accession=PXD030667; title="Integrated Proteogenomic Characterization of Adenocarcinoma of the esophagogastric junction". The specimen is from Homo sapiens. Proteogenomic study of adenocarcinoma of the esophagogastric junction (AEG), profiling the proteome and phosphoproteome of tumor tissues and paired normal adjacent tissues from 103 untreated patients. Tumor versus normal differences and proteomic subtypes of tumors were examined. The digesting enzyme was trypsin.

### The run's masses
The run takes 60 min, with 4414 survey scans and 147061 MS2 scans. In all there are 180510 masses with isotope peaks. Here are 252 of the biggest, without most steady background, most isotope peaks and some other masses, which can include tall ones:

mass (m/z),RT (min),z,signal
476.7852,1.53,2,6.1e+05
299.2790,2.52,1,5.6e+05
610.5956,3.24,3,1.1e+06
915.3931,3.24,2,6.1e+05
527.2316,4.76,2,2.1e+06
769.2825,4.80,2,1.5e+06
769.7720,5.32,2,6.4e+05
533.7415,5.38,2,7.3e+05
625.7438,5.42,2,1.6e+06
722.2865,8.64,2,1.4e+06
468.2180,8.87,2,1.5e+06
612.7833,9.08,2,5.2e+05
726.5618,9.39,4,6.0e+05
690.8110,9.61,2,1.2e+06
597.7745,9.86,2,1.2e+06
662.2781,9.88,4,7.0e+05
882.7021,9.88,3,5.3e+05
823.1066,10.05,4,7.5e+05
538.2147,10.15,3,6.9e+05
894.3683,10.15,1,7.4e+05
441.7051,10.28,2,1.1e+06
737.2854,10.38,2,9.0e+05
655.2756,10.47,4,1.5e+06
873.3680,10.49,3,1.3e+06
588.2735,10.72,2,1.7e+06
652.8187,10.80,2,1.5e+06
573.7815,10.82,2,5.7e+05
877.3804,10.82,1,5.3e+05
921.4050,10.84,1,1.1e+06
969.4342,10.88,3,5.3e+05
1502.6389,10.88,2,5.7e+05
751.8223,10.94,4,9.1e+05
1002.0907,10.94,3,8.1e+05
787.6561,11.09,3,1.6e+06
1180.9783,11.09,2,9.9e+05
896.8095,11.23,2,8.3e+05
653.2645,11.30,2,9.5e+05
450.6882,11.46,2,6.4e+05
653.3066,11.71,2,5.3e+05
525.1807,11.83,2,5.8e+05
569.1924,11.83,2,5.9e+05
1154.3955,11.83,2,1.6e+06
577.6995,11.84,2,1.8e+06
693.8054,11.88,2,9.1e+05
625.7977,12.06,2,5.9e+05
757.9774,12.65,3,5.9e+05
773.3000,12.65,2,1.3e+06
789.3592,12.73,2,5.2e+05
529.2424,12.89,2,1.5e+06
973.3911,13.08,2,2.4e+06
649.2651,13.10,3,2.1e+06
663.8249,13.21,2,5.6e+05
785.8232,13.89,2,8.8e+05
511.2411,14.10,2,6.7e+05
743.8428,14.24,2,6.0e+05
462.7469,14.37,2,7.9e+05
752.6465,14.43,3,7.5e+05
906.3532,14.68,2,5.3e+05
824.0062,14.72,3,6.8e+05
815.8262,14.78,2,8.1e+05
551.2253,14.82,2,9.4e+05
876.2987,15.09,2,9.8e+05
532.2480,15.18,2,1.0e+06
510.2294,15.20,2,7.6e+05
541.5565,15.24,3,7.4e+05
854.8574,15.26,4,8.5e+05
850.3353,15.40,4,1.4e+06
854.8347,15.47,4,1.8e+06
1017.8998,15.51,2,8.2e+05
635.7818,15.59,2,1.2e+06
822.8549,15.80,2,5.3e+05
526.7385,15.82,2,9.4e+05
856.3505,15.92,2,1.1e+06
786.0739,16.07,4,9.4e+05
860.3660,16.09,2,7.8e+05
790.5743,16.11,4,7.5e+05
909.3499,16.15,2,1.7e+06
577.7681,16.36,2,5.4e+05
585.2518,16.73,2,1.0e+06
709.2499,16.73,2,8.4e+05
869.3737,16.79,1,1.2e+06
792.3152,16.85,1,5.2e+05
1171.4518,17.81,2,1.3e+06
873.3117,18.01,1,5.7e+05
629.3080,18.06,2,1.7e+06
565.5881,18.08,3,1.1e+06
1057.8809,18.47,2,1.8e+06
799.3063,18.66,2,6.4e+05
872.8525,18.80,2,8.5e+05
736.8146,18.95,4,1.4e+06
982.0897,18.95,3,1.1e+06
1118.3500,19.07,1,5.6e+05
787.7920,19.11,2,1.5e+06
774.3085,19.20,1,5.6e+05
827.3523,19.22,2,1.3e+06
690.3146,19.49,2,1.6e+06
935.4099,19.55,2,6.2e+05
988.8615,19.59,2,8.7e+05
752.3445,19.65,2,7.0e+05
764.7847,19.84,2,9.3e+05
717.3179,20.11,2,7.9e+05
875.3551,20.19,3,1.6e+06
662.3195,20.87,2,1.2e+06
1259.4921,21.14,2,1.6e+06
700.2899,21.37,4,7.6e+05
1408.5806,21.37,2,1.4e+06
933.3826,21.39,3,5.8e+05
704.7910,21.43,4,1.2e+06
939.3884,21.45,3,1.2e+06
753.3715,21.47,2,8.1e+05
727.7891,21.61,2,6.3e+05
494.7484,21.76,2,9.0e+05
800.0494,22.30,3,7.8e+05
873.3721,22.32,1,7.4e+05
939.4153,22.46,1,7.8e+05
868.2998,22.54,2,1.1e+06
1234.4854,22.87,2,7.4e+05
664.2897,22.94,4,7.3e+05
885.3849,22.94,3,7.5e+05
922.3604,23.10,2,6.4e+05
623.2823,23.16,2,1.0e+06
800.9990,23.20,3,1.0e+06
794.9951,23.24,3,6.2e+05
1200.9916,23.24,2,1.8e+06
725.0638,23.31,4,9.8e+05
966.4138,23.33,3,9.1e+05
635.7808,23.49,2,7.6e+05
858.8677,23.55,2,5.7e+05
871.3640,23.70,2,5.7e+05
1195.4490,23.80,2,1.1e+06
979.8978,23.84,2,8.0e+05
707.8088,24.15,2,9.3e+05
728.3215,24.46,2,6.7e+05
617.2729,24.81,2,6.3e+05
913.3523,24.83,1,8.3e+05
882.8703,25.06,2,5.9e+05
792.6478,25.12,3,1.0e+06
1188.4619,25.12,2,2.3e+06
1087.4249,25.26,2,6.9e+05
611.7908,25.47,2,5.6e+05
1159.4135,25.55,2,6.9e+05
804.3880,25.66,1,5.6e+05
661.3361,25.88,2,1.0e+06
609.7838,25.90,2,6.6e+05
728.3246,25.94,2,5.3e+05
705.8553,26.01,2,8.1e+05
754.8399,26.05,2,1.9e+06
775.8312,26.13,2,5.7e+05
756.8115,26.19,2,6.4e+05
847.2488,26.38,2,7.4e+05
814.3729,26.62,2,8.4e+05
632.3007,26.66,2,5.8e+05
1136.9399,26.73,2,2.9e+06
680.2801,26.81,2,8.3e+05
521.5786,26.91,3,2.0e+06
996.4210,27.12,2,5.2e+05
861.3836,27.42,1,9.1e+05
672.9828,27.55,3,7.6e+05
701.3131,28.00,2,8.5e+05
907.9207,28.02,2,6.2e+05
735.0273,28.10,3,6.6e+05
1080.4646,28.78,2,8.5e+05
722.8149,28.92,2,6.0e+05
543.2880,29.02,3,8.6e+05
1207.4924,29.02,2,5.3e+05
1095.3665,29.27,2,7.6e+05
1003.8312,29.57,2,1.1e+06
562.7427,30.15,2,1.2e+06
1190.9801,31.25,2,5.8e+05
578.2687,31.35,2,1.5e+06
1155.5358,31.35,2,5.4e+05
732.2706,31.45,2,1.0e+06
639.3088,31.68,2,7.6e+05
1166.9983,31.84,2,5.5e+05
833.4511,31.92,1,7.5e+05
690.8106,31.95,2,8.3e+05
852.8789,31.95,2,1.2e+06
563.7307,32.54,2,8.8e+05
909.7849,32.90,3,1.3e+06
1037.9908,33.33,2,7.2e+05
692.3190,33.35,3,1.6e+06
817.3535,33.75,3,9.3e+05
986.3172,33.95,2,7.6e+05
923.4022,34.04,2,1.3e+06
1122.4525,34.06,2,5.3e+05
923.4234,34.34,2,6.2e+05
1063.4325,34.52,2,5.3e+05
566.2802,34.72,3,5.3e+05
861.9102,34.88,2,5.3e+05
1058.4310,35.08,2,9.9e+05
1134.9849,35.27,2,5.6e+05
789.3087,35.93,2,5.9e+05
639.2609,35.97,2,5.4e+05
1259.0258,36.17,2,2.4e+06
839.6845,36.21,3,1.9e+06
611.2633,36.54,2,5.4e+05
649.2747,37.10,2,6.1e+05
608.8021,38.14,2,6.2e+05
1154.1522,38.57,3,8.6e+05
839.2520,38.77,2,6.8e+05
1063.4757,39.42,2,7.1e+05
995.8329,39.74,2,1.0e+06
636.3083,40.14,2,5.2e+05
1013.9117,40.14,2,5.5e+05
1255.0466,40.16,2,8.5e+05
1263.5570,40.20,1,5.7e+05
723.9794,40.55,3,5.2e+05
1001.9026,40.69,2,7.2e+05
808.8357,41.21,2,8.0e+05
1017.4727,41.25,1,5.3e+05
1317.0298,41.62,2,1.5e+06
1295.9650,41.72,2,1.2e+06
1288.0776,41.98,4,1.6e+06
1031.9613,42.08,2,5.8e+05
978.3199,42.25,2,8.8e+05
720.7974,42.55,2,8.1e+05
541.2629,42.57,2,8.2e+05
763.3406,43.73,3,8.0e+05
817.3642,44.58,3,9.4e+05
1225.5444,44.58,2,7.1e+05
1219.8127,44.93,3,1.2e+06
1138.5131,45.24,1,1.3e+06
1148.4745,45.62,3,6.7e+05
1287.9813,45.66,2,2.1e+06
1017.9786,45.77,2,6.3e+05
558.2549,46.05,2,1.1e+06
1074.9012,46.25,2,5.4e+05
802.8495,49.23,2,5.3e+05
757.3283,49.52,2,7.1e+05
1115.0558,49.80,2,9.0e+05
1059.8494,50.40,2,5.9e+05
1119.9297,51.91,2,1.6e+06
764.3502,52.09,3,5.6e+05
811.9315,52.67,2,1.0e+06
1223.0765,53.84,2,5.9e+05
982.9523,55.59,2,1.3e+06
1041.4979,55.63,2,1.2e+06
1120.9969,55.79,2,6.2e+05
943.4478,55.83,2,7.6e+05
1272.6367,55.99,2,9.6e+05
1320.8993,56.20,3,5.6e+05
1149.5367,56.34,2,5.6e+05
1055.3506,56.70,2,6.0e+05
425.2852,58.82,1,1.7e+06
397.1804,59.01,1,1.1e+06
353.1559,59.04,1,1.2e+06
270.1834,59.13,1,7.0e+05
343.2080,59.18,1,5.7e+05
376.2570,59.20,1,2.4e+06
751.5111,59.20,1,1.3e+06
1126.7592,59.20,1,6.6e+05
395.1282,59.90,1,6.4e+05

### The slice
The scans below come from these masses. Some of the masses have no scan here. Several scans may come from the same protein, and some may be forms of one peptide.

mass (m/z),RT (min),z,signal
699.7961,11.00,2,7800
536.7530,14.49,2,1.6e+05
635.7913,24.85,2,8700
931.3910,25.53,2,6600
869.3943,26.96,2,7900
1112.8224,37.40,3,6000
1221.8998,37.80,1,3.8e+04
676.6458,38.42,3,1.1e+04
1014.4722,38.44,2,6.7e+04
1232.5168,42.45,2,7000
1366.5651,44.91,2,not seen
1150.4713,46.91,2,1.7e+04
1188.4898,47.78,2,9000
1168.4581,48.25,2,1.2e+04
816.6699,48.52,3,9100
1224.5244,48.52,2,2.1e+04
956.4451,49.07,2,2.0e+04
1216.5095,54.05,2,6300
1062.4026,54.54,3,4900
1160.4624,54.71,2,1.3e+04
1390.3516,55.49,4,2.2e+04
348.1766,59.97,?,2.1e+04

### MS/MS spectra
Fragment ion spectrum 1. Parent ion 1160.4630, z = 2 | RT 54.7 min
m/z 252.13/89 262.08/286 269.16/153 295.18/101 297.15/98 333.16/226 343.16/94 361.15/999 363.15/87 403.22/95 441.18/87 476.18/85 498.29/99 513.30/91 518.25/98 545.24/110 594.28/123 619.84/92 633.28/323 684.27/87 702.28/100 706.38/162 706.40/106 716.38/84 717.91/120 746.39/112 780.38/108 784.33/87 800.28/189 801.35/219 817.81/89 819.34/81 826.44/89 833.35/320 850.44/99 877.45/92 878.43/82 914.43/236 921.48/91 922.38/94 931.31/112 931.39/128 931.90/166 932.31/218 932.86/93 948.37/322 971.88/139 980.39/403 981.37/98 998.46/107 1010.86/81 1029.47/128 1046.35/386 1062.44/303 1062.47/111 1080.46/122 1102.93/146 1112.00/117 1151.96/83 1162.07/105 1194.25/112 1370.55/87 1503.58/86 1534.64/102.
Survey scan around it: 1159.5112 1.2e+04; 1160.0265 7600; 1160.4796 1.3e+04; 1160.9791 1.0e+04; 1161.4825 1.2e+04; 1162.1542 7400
Peaks accounted for: 403.22 y3, 518.25 y4, 633.28 y5, 800.28 y6, 931.31 y7, 1046.35 y8, 980.39 y16++, 262.08 b2, 361.15 b3, 819.34 b7, 1062.44 b9, 833.35 y7-H3PO4, 948.37 y8-H3PO4, 1534.64 y13-H3PO4, 931.39 y16-H3PO4++, 971.88 y16-NH3++, 297.15 b3-CH4SO, 441.18 b4-NH3, 1503.58 b13-NH3, 333.16 a3, 1151.96 p-NH3++, 476.18 int ETMN, 931.90 y16-H3PO4++ M+1
Suggested sequence: M[Oxidation]NVPETMNEVLDMS[Phospho]DDEVR, 99%
From: Ankyrin-3 (ANK3, Q12955)

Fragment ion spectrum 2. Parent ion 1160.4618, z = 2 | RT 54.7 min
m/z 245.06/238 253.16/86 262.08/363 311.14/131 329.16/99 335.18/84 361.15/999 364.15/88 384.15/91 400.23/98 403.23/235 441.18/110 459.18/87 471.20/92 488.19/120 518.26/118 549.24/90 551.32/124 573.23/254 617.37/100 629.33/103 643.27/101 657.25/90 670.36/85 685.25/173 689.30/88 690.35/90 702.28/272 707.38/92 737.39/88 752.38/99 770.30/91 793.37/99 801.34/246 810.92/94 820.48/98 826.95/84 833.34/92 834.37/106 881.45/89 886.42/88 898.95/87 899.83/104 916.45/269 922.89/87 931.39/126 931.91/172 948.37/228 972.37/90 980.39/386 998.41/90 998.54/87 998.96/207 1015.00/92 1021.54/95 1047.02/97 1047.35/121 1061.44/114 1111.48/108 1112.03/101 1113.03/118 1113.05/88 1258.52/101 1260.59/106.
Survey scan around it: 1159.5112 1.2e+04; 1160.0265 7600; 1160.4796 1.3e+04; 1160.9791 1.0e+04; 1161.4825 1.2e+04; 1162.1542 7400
Same precursor as scan 1 and at about the same time. Recurring here: scan 1's b2, b3, y3, y4 and y16++.
Peaks accounted for: 403.23 y3, 518.26 y4, 980.39 y16++, 262.08 b2, 361.15 b3, 833.34 y7-H3PO4, 948.37 y8-H3PO4, 931.39 y16-H3PO4++, 245.06 b2-NH3, 441.18 b4-NH3, 1111.48 p-H3PO4++, 573.23 int PETMN, 702.28 int PETMNE
Suggested sequence: M[Oxidation]NVPETMNEVLDMS[Phospho]DDEVR, 90%
From: Ankyrin-3 (ANK3, Q12955)

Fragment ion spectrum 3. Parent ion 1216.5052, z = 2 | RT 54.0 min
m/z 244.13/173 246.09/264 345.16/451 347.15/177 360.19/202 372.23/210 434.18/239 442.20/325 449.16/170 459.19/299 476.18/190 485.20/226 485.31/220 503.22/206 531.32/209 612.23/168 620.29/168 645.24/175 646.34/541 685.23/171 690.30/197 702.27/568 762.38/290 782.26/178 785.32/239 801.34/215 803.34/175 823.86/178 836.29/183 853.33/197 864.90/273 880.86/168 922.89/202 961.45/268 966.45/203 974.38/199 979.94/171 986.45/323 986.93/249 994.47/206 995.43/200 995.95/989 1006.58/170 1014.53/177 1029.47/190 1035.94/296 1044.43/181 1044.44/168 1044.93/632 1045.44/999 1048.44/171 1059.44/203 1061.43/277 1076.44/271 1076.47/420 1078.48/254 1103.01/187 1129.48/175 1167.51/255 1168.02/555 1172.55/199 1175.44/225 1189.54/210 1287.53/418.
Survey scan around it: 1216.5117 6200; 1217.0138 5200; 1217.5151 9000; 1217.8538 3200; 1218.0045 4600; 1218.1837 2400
Peaks accounted for: 531.32 y4, 646.34 y5, 1059.44 y8, 1287.53 y10, 880.86 y14++, 1044.44 y17++, 246.09 b2, 345.16 b3, 442.20 b4, 803.34 b7, 961.45 y8-H3PO4, 1076.47 y9-H3PO4, 1189.54 y10-H3PO4, 922.89 y15-NH3++, 995.43 y17-H3PO4++, 1035.94 y17-NH3++, 1167.51 p-H3PO4++, 459.19 int PETM, 702.27 int PETMNE
Suggested sequence: MNVPETMNEVLDMS[Phospho]DDEVRK, 99%
From: Ankyrin-3 (ANK3, Q12955)

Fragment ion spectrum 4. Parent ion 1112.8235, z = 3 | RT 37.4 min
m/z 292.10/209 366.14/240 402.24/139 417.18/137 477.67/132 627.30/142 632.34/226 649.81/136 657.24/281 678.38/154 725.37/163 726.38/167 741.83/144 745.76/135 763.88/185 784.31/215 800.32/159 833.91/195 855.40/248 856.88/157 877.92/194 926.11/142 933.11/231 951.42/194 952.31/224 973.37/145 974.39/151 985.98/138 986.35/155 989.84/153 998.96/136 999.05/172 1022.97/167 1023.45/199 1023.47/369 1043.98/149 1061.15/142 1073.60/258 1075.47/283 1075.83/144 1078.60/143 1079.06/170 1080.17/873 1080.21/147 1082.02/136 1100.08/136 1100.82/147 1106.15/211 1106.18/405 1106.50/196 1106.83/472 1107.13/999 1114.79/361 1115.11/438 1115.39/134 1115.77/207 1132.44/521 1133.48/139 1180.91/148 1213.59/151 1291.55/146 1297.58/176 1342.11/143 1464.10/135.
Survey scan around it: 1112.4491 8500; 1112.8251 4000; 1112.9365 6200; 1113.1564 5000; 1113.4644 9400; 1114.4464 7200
Peaks accounted for: 678.38 y6, 1073.60 y10, 833.91 y15++, 1132.44 b19++, 1080.17 p-H3PO4+++, 1106.83 p-H2O+++, 1107.13 p-NH3+++
Suggested sequence: DTQS[Phospho]EDRVELDSQSPHDEDPQAVTYAPVK, 35%; alternatively DT[Phospho]QSEDRVELDSQSPHDEDPQAVTYAPVK, 20%
The fragments leave the site open.
From: Leukocyte immunoglobulin-like receptor subfamily B member 3 (LILRB3, O75022), if the peptide is right

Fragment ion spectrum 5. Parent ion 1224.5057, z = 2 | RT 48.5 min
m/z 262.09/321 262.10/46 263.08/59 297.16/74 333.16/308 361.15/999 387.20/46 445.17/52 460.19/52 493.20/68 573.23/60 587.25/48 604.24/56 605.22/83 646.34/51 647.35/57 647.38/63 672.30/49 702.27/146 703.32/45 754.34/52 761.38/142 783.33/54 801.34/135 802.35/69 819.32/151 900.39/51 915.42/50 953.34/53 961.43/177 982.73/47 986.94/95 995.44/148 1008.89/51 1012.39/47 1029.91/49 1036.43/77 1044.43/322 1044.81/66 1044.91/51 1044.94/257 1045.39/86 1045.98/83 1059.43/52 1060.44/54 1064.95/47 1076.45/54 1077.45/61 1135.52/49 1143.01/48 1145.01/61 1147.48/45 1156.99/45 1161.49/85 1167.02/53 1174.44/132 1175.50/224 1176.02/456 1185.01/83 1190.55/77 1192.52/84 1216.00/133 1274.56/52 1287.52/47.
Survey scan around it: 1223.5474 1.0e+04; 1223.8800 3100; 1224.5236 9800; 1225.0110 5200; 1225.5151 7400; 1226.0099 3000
Against scan 3, the neutral mass is about 16.00 Da heavier. Recurring here: that scan's y5, y8, y10 and y17++. Moved by the same mass: scan 3's b2 to 262.09, b3 to 361.15.
Peaks accounted for: 646.34 y5, 761.38 y6, 1059.43 y8, 1174.44 y9, 1287.52 y10, 1044.43 y17++, 262.09 b2, 361.15 b3, 587.25 b5, 819.32 b7, 1161.49 b10, 1274.56 b11, 961.43 y8-H3PO4, 1076.45 y9-H3PO4, 995.44 y17-H3PO4++, 801.34 b7-H2O, 1045.39 b9-NH3, 333.16 a3, 1175.50 p-H3PO4++, 1216.00 p-NH3++, 573.23 int PETMN, 702.27 int PETMNE, 1060.44 y8 M+1, 1077.45 y9-H3PO4 M+1
Suggested sequence: M[Oxidation]NVPETMNEVLDMS[Phospho]DDEVRK, 90%
From: Ankyrin-3 (ANK3, Q12955)

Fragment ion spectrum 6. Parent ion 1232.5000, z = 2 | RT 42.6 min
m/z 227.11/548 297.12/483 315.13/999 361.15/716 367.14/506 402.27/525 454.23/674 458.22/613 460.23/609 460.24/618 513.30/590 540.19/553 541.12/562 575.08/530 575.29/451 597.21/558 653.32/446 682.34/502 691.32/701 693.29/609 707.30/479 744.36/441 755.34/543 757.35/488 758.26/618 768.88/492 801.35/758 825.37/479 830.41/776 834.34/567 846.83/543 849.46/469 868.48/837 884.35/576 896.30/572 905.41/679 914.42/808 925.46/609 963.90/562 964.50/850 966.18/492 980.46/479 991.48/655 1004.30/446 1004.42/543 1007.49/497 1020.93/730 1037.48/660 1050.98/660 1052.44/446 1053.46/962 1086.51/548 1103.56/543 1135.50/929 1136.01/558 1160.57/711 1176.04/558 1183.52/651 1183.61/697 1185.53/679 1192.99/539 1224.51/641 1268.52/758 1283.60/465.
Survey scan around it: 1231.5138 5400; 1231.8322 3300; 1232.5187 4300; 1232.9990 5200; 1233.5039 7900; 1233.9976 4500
Peaks accounted for: 402.27 y3, 1052.44 y17++, 361.15 b3, 744.36 y6-NH3, 830.41 y7-H3PO4, 693.29 y11-NH3++, 755.34 b7-CH4SO, 1183.52 p-H3PO4++
Suggested sequence: M[Oxidation]NVPETMNEVLDM[Oxidation]S[Phospho]DDEVRK, 40%; alternatively M[Oxidation]NVPETM[Oxidation]NEVLDMS[Phospho]DDEVRK, 15%
The fragments leave the site open.
From: Ankyrin-3 (ANK3, Q12955), if the peptide is right

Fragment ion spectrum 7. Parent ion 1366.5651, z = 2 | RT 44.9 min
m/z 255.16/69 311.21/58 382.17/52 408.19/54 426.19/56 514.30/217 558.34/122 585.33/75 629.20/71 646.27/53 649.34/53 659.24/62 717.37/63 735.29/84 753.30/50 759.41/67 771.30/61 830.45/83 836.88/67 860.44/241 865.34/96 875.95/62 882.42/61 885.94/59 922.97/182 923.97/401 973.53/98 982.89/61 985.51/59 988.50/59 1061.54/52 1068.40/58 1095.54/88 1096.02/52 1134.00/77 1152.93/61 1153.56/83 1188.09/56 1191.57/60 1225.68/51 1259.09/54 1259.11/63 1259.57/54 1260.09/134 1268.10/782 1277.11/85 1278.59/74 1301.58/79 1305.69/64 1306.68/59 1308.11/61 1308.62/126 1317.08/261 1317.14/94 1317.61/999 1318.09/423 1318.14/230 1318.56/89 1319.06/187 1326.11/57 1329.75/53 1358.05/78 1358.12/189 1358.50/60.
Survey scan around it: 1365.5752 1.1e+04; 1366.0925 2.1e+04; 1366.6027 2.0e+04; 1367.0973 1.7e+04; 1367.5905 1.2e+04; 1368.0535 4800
Peaks accounted for: none
Suggested sequence: not identified

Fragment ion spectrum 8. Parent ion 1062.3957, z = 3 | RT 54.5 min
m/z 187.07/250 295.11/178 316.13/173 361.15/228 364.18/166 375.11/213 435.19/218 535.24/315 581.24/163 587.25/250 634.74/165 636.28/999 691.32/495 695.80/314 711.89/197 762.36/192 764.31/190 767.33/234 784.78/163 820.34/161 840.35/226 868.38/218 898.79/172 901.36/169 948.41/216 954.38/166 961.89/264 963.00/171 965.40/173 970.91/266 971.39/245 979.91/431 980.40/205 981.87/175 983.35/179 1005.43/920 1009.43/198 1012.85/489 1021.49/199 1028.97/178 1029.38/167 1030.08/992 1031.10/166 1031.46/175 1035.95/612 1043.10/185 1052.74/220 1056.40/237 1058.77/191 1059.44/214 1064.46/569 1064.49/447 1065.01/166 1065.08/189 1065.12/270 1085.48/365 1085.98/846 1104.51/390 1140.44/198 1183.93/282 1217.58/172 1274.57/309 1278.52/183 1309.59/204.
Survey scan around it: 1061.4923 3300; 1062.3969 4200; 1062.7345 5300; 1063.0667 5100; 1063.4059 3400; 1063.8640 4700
Peaks accounted for: 535.24 y5, 636.28 y6, 767.33 y7, 634.74 y12++, 898.79 y16++, 1012.85 y18++, 1183.93 y21++, 361.15 b3, 587.25 b5, 1274.57 b11, 820.34 y8-H2O, 1056.40 p-H2O+++
Suggested sequence: M[Oxidation]NVPETMNEVLDMS[Phospho]DDEGEDAMTGDTDK, 80%; alternatively MNVPETM[Oxidation]NEVLDMS[Phospho]DDEGEDAMTGDTDK, 5%
The fragments leave the site open.
From: a variant or close relative of Ankyrin-3 (ANK3, Q12955)

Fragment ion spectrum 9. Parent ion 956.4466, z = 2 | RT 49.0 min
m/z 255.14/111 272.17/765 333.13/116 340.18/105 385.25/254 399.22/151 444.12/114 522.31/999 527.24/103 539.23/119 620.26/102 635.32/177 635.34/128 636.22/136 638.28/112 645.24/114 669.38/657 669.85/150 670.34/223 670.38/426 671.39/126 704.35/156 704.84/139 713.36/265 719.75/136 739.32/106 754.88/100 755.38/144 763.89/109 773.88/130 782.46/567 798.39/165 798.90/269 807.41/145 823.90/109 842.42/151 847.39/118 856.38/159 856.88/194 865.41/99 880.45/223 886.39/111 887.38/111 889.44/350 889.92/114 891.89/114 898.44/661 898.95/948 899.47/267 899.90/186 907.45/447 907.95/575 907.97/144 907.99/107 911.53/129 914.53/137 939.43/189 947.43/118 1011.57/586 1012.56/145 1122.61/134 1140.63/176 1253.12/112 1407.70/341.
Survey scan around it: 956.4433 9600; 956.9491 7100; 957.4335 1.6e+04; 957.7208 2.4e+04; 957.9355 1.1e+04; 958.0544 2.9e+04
Peaks accounted for: 272.17 y2, 385.25 y3, 522.31 y4, 669.38 y5, 782.46 y6, 1011.57 y8, 635.34 y10++, 856.38 y14++, 899.90 y15++, 255.14 y2-NH3, 1122.61 y9-H2O, 669.85 y11-H3PO4++, 713.36 y12-H3PO4++, 763.89 y13-H3PO4++, 907.45 p-H3PO4++, 947.43 p-H2O++, 856.88 y14++ M+1, 907.95 p-H3PO4++ M+1
Suggested sequence: LSSTSS[Phospho]EETQLFHIPR, 80%; alternatively LSSTS[Phospho]SEETQLFHIPR, 15%
The fragments leave the site open.
From: Prominin-2 (PROM2, Q8N271)

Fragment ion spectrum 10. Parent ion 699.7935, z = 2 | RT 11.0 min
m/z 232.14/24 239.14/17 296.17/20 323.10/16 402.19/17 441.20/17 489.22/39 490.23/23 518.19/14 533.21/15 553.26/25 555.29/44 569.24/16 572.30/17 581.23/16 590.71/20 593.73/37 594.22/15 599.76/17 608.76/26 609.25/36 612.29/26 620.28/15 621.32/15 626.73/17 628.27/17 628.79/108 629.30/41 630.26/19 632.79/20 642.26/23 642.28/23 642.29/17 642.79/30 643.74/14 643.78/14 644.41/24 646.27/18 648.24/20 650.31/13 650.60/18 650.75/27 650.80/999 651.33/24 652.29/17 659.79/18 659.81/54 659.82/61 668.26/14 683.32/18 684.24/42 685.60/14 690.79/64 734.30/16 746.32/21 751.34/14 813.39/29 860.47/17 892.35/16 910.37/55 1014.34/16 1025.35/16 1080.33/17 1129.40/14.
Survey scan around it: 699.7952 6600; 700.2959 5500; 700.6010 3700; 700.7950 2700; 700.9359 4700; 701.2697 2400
Peaks accounted for: 232.14 y2, 489.22 y4, 746.32 y6, 1129.40 y9, 910.37 b7, 555.29 b5-H3PO4, 892.35 b7-H2O, 650.80 p-H3PO4++, 690.79 p-H2O++
Suggested sequence: IRDTS[Phospho]QEPC[Carbamidomethyl]GR, 65%; alternatively IRDT[Phospho]SQEPC[Carbamidomethyl]GR, 15%; alternatively VRDT[Phospho]TQEPC[Carbamidomethyl]GR, 5%
From: Ankyrin-3 (ANK3, Q12955)

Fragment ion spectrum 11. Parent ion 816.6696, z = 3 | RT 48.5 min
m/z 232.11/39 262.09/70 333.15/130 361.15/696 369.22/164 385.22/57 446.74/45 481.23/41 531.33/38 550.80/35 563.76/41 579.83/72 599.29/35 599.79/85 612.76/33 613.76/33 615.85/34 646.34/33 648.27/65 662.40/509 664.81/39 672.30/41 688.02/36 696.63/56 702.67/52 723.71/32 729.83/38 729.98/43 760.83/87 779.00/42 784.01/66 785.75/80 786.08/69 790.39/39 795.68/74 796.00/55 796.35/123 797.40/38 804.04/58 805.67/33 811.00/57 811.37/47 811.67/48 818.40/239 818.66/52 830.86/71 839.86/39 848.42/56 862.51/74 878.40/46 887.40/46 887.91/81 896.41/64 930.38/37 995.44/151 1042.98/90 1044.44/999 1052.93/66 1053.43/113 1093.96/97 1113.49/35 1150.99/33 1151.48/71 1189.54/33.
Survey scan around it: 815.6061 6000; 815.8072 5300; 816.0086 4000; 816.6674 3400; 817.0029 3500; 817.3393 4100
The same neutral mass as scan 5, at another charge and at about the same time. Shared peaks include that scan's b2, b3 and y17++.
Peaks accounted for: 531.33 y4, 1044.44 y17++, 696.63 y17+++, 1093.96 y18++, 1150.99 y19++, 262.09 b2, 361.15 b3, 481.23 y8-H3PO4++, 1189.54 y10-H3PO4, 995.44 y17-H3PO4++, 333.15 a3, 784.01 p-H3PO4+++, 811.00 p-NH3+++, 385.22 int EVR, 1151.48 y19++ M+1
Suggested sequence: M[Oxidation]NVPETMNEVLDMS[Phospho]DDEVRK, 85%
From: Ankyrin-3 (ANK3, Q12955)

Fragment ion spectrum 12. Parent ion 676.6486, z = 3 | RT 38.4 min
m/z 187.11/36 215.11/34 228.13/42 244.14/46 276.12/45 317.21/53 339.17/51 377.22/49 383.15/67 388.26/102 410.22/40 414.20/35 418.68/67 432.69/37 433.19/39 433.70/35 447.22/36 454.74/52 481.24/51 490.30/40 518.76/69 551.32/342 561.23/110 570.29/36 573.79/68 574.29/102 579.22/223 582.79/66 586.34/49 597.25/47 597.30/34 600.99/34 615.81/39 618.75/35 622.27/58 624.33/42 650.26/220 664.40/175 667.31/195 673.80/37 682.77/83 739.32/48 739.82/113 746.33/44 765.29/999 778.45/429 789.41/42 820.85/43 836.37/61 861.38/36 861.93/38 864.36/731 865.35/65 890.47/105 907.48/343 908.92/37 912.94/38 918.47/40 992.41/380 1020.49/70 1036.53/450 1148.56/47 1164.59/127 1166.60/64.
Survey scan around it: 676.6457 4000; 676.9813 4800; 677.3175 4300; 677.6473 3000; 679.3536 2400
Peaks accounted for: 317.21 y3, 388.26 y4, 551.32 y5, 664.40 y6, 778.45 y7, 907.48 y8, 1036.53 y9, 518.76 y9++, 1164.59 y10, 582.79 y10++, 244.14 b2, 579.22 b5, 650.26 b6, 765.29 b7, 383.15 b7++, 864.36 b8, 432.69 b8++, 992.41 b9, 561.23 b10++, 682.77 b12++, 739.32 b13++, 820.85 b14++, 890.47 y8-NH3, 573.79 y10-H2O++, 574.29 y10-NH3++, 410.22 b4-H3PO4, 481.24 b5-H3PO4, 667.31 b7-H3PO4, 622.27 a6, 414.20 int ADVQ, 433.19 b8++ M+1
Suggested sequence: RSS[Phospho]PAADVQEENLYAAVK, 90%; alternatively RS[Phospho]SPAADVQEENLYAAVK, 10%
The fragments leave the site open.
From: Leukocyte immunoglobulin-like receptor subfamily B member 3 (LILRB3, O75022)

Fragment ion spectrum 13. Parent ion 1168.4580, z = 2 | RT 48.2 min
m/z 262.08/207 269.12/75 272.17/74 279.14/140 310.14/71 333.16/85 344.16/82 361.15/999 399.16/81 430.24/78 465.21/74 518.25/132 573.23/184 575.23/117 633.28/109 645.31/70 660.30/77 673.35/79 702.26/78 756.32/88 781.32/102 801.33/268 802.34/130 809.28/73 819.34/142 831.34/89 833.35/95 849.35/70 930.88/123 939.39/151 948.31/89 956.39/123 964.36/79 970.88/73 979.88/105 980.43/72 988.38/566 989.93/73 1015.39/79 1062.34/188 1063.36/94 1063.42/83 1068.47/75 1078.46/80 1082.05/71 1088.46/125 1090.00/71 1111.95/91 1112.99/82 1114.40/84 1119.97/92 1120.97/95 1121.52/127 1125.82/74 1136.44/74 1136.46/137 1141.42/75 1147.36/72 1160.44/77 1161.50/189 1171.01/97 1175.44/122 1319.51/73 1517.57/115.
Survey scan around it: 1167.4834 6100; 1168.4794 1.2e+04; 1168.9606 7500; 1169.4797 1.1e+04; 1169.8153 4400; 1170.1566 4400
Against scan 1, this peptide measures about 15.99 Da heavier. Shared peaks include scan 1's b2, b3, b7, y4 and y5. Shifted by that mass, divided by the ion's charge: that scan's y8 to 1062.34, y16++ to 988.38.
Peaks accounted for: 518.25 y4, 633.28 y5, 1062.34 y8, 1175.44 y9, 702.26 y11++, 1517.57 y12, 988.38 y16++, 262.08 b2, 361.15 b3, 819.34 b7, 1161.50 b10, 849.35 y7-H3PO4, 964.36 y8-H3PO4, 939.39 y16-H3PO4++, 956.39 y16-CH4SO++, 979.88 y16-NH3++, 801.33 b7-H2O, 333.16 a3, 573.23 int PETMN
Suggested sequence: M[Oxidation]NVPETMNEVLDM[Oxidation]S[Phospho]DDEVR, 90%
From: Ankyrin-3 (ANK3, Q12955)

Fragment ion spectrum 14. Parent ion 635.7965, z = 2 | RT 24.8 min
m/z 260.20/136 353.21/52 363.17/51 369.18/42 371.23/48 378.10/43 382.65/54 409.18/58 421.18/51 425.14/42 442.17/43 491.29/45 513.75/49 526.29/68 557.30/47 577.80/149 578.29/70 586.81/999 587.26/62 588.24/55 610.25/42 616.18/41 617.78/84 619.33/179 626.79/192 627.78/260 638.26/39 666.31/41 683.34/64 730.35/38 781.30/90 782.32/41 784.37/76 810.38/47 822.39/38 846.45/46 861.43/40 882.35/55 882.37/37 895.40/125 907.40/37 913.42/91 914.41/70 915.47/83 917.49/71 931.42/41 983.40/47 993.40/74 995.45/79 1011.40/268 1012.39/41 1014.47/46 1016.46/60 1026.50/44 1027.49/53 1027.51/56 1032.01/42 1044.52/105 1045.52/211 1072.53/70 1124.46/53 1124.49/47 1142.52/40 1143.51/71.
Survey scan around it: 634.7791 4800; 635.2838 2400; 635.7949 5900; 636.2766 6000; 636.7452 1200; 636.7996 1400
Peaks accounted for: 260.20 y2, 619.33 y5, 846.45 y7, 425.14 b3, 781.30 b6, 882.35 b7, 1011.40 b8, 1124.49 b9, 371.23 y3-H2O, 915.47 y8-H3PO4, 995.45 y8-H2O, 1044.52 y9-H3PO4, 683.34 b6-H3PO4, 784.37 b7-H3PO4, 913.42 b8-H3PO4, 993.40 b8-H2O, 1026.50 b9-H3PO4, 513.75 b9-H3PO4++, 983.40 a8, 586.81 p-H3PO4++, 626.79 p-H2O++, 1027.51 b9-H3PO4 M+1
Suggested sequence: KES[Phospho]NLETELK, 99%
From: Golgin subfamily A member 4 (GOLGA4, Q13439)

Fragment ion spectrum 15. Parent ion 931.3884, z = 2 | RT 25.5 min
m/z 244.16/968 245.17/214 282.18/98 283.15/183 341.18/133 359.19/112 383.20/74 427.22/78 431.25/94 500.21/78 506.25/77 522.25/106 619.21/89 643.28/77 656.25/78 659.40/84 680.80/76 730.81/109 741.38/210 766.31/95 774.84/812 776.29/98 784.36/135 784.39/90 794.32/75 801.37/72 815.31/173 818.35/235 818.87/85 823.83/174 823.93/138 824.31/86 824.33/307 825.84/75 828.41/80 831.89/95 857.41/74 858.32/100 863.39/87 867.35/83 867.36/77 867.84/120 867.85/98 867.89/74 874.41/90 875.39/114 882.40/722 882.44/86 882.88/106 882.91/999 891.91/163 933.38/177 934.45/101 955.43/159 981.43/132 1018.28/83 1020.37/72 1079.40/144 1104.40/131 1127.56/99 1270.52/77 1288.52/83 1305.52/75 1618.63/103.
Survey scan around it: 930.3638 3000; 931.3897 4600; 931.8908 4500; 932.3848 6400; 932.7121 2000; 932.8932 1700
Peaks accounted for: 244.16 y2, 359.19 y3, 522.25 y4, 955.43 y9, 823.83 y18++, 867.35 y19++, 1079.40 b13, 1618.63 b18, 858.32 b19++, 341.18 y3-H2O, 1104.40 y10-H2O, 766.31 y17-H2O++, 774.84 y18-H3PO4++, 815.31 y18-NH3++, 818.35 y19-H3PO4++, 981.43 b13-H3PO4, 882.40 p-H3PO4++, 824.33 y18++ M+1, 867.85 y19++ M+1
Suggested sequence: KSPGGAGGGAS[Phospho]GDGGFYDPK, 90%
From: Isoform Alpha of Nectin-2 (NECTIN2, Q92692-2)

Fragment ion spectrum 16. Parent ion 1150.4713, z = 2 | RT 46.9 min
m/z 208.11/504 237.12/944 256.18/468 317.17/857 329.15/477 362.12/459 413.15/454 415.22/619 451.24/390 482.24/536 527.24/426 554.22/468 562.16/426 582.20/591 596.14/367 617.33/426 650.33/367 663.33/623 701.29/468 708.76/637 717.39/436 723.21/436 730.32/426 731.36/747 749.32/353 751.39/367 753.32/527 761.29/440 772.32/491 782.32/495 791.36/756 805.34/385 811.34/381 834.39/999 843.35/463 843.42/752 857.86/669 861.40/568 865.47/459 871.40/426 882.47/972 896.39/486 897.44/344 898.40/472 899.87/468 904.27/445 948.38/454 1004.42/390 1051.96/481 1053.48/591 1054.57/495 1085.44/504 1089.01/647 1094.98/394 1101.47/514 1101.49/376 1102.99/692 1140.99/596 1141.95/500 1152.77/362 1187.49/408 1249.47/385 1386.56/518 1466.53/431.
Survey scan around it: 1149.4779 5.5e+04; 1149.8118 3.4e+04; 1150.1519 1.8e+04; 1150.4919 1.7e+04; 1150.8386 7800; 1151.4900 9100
Peaks accounted for: 663.33 y6, 834.39 y8, 723.21 b6, 1466.53 b13, 1004.42 y19-H3PO4++, 1101.49 p-H3PO4++, 1141.95 p-NH3++
Suggested sequence: PPS[Phospho]DMDSEAEDLVGNSDSLNK, 40%; alternatively PPSDMDS[Phospho]EAEDLVGNSDSLNK, 10%
The fragments leave the site open.
From: Golgin subfamily A member 4 (GOLGA4, Q13439), if the peptide is right

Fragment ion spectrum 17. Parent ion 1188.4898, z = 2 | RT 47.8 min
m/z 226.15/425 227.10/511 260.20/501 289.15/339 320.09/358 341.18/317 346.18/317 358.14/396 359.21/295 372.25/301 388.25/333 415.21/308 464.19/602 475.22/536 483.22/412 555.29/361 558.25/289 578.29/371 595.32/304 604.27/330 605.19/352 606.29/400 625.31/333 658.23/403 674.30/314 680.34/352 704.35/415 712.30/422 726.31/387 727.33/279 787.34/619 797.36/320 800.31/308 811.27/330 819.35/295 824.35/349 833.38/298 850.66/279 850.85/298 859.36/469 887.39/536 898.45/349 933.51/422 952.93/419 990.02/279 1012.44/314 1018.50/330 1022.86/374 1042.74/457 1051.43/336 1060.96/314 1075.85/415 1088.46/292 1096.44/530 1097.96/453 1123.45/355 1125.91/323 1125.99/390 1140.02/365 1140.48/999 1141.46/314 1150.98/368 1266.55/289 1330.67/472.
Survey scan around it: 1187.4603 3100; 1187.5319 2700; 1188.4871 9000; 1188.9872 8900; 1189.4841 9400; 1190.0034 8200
Peaks accounted for: 346.18 y3, 475.22 y4, 604.27 y5, 483.22 b5, 727.33 b7, 887.39 y8-H3PO4, 1051.43 y18-H2O++
Suggested sequence: ANAPEMLSDGEYIS[Phospho]DVEEGNR, 85%
From: a variant or close relative of Ankyrin-3 (ANK3, Q12955)

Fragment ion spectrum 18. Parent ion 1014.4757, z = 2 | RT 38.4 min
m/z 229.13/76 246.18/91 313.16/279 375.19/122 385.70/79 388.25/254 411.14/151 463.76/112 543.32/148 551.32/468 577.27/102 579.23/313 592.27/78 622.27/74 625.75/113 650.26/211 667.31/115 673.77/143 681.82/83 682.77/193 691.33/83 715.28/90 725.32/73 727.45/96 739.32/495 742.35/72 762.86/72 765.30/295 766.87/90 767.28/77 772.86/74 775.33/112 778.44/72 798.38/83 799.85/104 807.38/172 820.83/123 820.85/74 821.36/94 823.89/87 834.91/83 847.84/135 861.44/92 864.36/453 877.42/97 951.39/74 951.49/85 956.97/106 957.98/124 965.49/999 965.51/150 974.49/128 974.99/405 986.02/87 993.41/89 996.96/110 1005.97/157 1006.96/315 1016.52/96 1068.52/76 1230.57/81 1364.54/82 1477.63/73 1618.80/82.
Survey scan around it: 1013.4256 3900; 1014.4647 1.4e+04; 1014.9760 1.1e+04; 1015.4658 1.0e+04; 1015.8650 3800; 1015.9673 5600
Same neutral mass as scan 12, at another charge and at about the same time. Shared peaks include scan 12's b7, b8, b12++, b13++, b14++, y4, y5 and y7.
Peaks accounted for: 246.18 y2, 388.25 y4, 551.32 y5, 778.44 y7, 411.14 b3, 579.23 b5, 650.26 b6, 765.30 b7, 864.36 b8, 625.75 b11++, 1364.54 b12, 682.77 b12++, 1477.63 b13, 739.32 b13++, 820.85 b14++, 313.16 b3-H3PO4, 667.31 b7-H3PO4, 673.77 b12-H2O++, 807.38 b15-H3PO4++, 847.84 b15-NH3++, 965.49 p-H3PO4++, 1005.97 p-NH3++, 821.36 b14++ M+1
Suggested sequence: RSS[Phospho]PAADVQEENLYAAVK, 85%; alternatively RS[Phospho]SPAADVQEENLYAAVK, 10%
The fragments leave the site open.
From: Leukocyte immunoglobulin-like receptor subfamily B member 3 (LILRB3, O75022)

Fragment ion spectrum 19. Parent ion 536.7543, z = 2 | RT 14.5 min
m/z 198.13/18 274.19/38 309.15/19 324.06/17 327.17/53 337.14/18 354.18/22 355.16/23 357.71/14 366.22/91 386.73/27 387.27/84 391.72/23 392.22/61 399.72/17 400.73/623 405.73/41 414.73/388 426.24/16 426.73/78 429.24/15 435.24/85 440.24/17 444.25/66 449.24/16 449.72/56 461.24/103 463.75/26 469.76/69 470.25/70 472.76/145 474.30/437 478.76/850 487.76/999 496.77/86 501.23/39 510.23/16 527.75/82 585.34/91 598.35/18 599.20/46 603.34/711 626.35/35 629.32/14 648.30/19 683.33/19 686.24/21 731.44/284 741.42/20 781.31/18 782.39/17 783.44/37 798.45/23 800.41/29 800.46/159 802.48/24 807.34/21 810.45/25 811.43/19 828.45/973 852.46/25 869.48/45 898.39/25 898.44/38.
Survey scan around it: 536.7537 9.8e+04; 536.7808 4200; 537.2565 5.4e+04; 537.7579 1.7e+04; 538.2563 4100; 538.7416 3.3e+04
Peaks accounted for: 274.19 y2, 387.27 y3, 474.30 y4, 603.34 y5, 731.44 y6, 366.22 y6++, 898.44 y7, 449.72 y7++, 599.20 b5, 686.24 b6, 898.39 b8, 585.34 y5-H2O, 357.71 y6-NH3++, 800.46 y7-H3PO4, 400.73 y7-H3PO4++, 444.25 y8-H3PO4++, 324.06 b3-H2O, 501.23 b5-H3PO4, 781.31 b7-H2O, 800.41 b8-H3PO4, 487.76 p-H3PO4++, 527.75 p-H2O++
Suggested sequence: SSS[Phospho]KESLVR, 99%
From: Golgin subfamily A member 4 (GOLGA4, Q13439)

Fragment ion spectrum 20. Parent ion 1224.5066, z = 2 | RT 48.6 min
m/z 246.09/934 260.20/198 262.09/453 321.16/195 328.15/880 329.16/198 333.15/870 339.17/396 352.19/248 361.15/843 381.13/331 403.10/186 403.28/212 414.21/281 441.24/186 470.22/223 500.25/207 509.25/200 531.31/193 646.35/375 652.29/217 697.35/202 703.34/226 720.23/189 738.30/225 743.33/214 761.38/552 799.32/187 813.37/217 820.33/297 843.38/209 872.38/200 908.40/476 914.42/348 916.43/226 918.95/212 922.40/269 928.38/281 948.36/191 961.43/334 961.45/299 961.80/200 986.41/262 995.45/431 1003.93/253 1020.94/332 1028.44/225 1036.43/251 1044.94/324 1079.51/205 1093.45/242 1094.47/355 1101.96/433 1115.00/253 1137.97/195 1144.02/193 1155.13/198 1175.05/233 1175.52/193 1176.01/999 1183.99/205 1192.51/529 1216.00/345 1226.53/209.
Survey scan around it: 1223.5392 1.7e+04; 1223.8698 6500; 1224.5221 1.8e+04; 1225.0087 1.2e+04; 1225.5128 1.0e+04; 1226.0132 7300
Same precursor as scan 5 and at about the same time. Shared peaks include scan 5's b2, b3, y5 and y6.
Peaks accounted for: 646.35 y5, 761.38 y6, 928.38 y7, 262.09 b2, 361.15 b3, 961.43 y8-H3PO4, 922.40 y15-H2O++, 995.45 y17-H3PO4++, 333.15 a3, 1175.52 p-H3PO4++, 1192.51 p-CH4SO++, 1216.00 p-NH3++, 328.15 int PET, 500.25 int DEVR
Suggested sequence: M[Oxidation]NVPETMNEVLDMS[Phospho]DDEVRK, 80%; alternatively M[Oxidation]NVPET[Phospho]MNEVLDMSDDEVRK, 5%
The fragments leave the site open.
From: Ankyrin-3 (ANK3, Q12955)

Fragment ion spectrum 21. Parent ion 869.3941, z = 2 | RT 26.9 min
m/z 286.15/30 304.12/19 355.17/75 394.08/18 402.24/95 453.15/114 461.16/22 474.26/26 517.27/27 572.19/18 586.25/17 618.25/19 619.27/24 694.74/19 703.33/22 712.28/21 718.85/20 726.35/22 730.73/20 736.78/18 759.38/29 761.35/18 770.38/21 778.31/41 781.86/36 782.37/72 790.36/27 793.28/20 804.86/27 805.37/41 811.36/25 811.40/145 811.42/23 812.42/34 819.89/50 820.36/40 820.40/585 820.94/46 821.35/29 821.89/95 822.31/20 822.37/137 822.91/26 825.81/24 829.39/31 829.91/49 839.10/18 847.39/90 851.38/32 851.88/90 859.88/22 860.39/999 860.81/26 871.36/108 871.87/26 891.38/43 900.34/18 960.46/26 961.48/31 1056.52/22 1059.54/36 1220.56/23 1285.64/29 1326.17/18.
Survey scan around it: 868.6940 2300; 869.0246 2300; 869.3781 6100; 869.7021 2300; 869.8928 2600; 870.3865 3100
Peaks accounted for: 402.24 y4, 517.27 y5, 703.33 y7, 847.39 y9, 960.46 y10, 1059.54 y11, 1285.64 y13, 804.86 y15++, 286.15 b2, 453.15 b3, 778.31 b6, 891.38 b7, 829.39 y9-H2O, 355.17 b3-H3PO4, 820.40 p-H3PO4++, 860.39 p-H2O++
Suggested sequence: ERS[Phospho]PEVLSGGEDGAVR, 99%
From: THO complex subunit 6 (THOC6, Q86W42)

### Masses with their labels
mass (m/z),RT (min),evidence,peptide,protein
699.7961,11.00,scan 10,IRDTS[Phospho]QEPC[Carbamidomethyl]GR (site uncertain),ANK3
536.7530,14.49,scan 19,SSS[Phospho]KESLVR,GOLGA4
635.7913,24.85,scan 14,KES[Phospho]NLETELK,GOLGA4
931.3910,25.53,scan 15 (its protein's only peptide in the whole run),KSPGGAGGGAS[Phospho]GDGGFYDPK,NECTIN2 (rests on one peptide)
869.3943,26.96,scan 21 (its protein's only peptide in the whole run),ERS[Phospho]PEVLSGGEDGAVR,THOC6 (rests on one peptide)
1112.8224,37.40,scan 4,DTQS[Phospho]EDRVELDSQSPHDEDPQAVTYAPVK (only a guess),"LILRB3, if the peptide is right"
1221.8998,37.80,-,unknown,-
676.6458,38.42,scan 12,RSS[Phospho]PAADVQEENLYAAVK (site uncertain),LILRB3
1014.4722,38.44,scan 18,RSS[Phospho]PAADVQEENLYAAVK (site uncertain),LILRB3
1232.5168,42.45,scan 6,M[Oxidation]NVPETMNEVLDM[Oxidation]S[Phospho]DDEVRK (only a guess),"ANK3, if the peptide is right"
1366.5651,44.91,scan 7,unknown,-
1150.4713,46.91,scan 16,PPS[Phospho]DMDSEAEDLVGNSDSLNK (only a guess),"GOLGA4, if the peptide is right"
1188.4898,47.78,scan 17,ANAPEMLSDGEYIS[Phospho]DVEEGNR,a variant or close relative of ANK3
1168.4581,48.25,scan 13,M[Oxidation]NVPETMNEVLDM[Oxidation]S[Phospho]DDEVR,ANK3
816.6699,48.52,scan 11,M[Oxidation]NVPETMNEVLDMS[Phospho]DDEVRK,ANK3
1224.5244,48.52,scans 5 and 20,M[Oxidation]NVPETMNEVLDMS[Phospho]DDEVRK,ANK3
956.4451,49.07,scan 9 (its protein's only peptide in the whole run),LSSTSS[Phospho]EETQLFHIPR (site uncertain),PROM2 (rests on one peptide)
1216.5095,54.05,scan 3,MNVPETMNEVLDMS[Phospho]DDEVRK,ANK3
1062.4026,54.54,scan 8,M[Oxidation]NVPETMNEVLDMS[Phospho]DDEGEDAMTGDTDK (site uncertain),a variant or close relative of ANK3
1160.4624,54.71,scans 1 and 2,M[Oxidation]NVPETMNEVLDMS[Phospho]DDEVR,ANK3
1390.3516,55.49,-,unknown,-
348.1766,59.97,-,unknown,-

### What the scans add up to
- Scans 1, 2, 3, 5, 8, 10, 11, 13, 17 and 20: 5 peptides of Ankyrin-3 (ANK3, Q12955) or of its close relatives. Scan 6 may belong here too.
- Scans 14 and 19: 2 peptides of Golgin subfamily A member 4 (GOLGA4, Q13439). These scans cover residues 87-95 and 1512-1521 of its 2230 residues. Scan 16 may belong here too.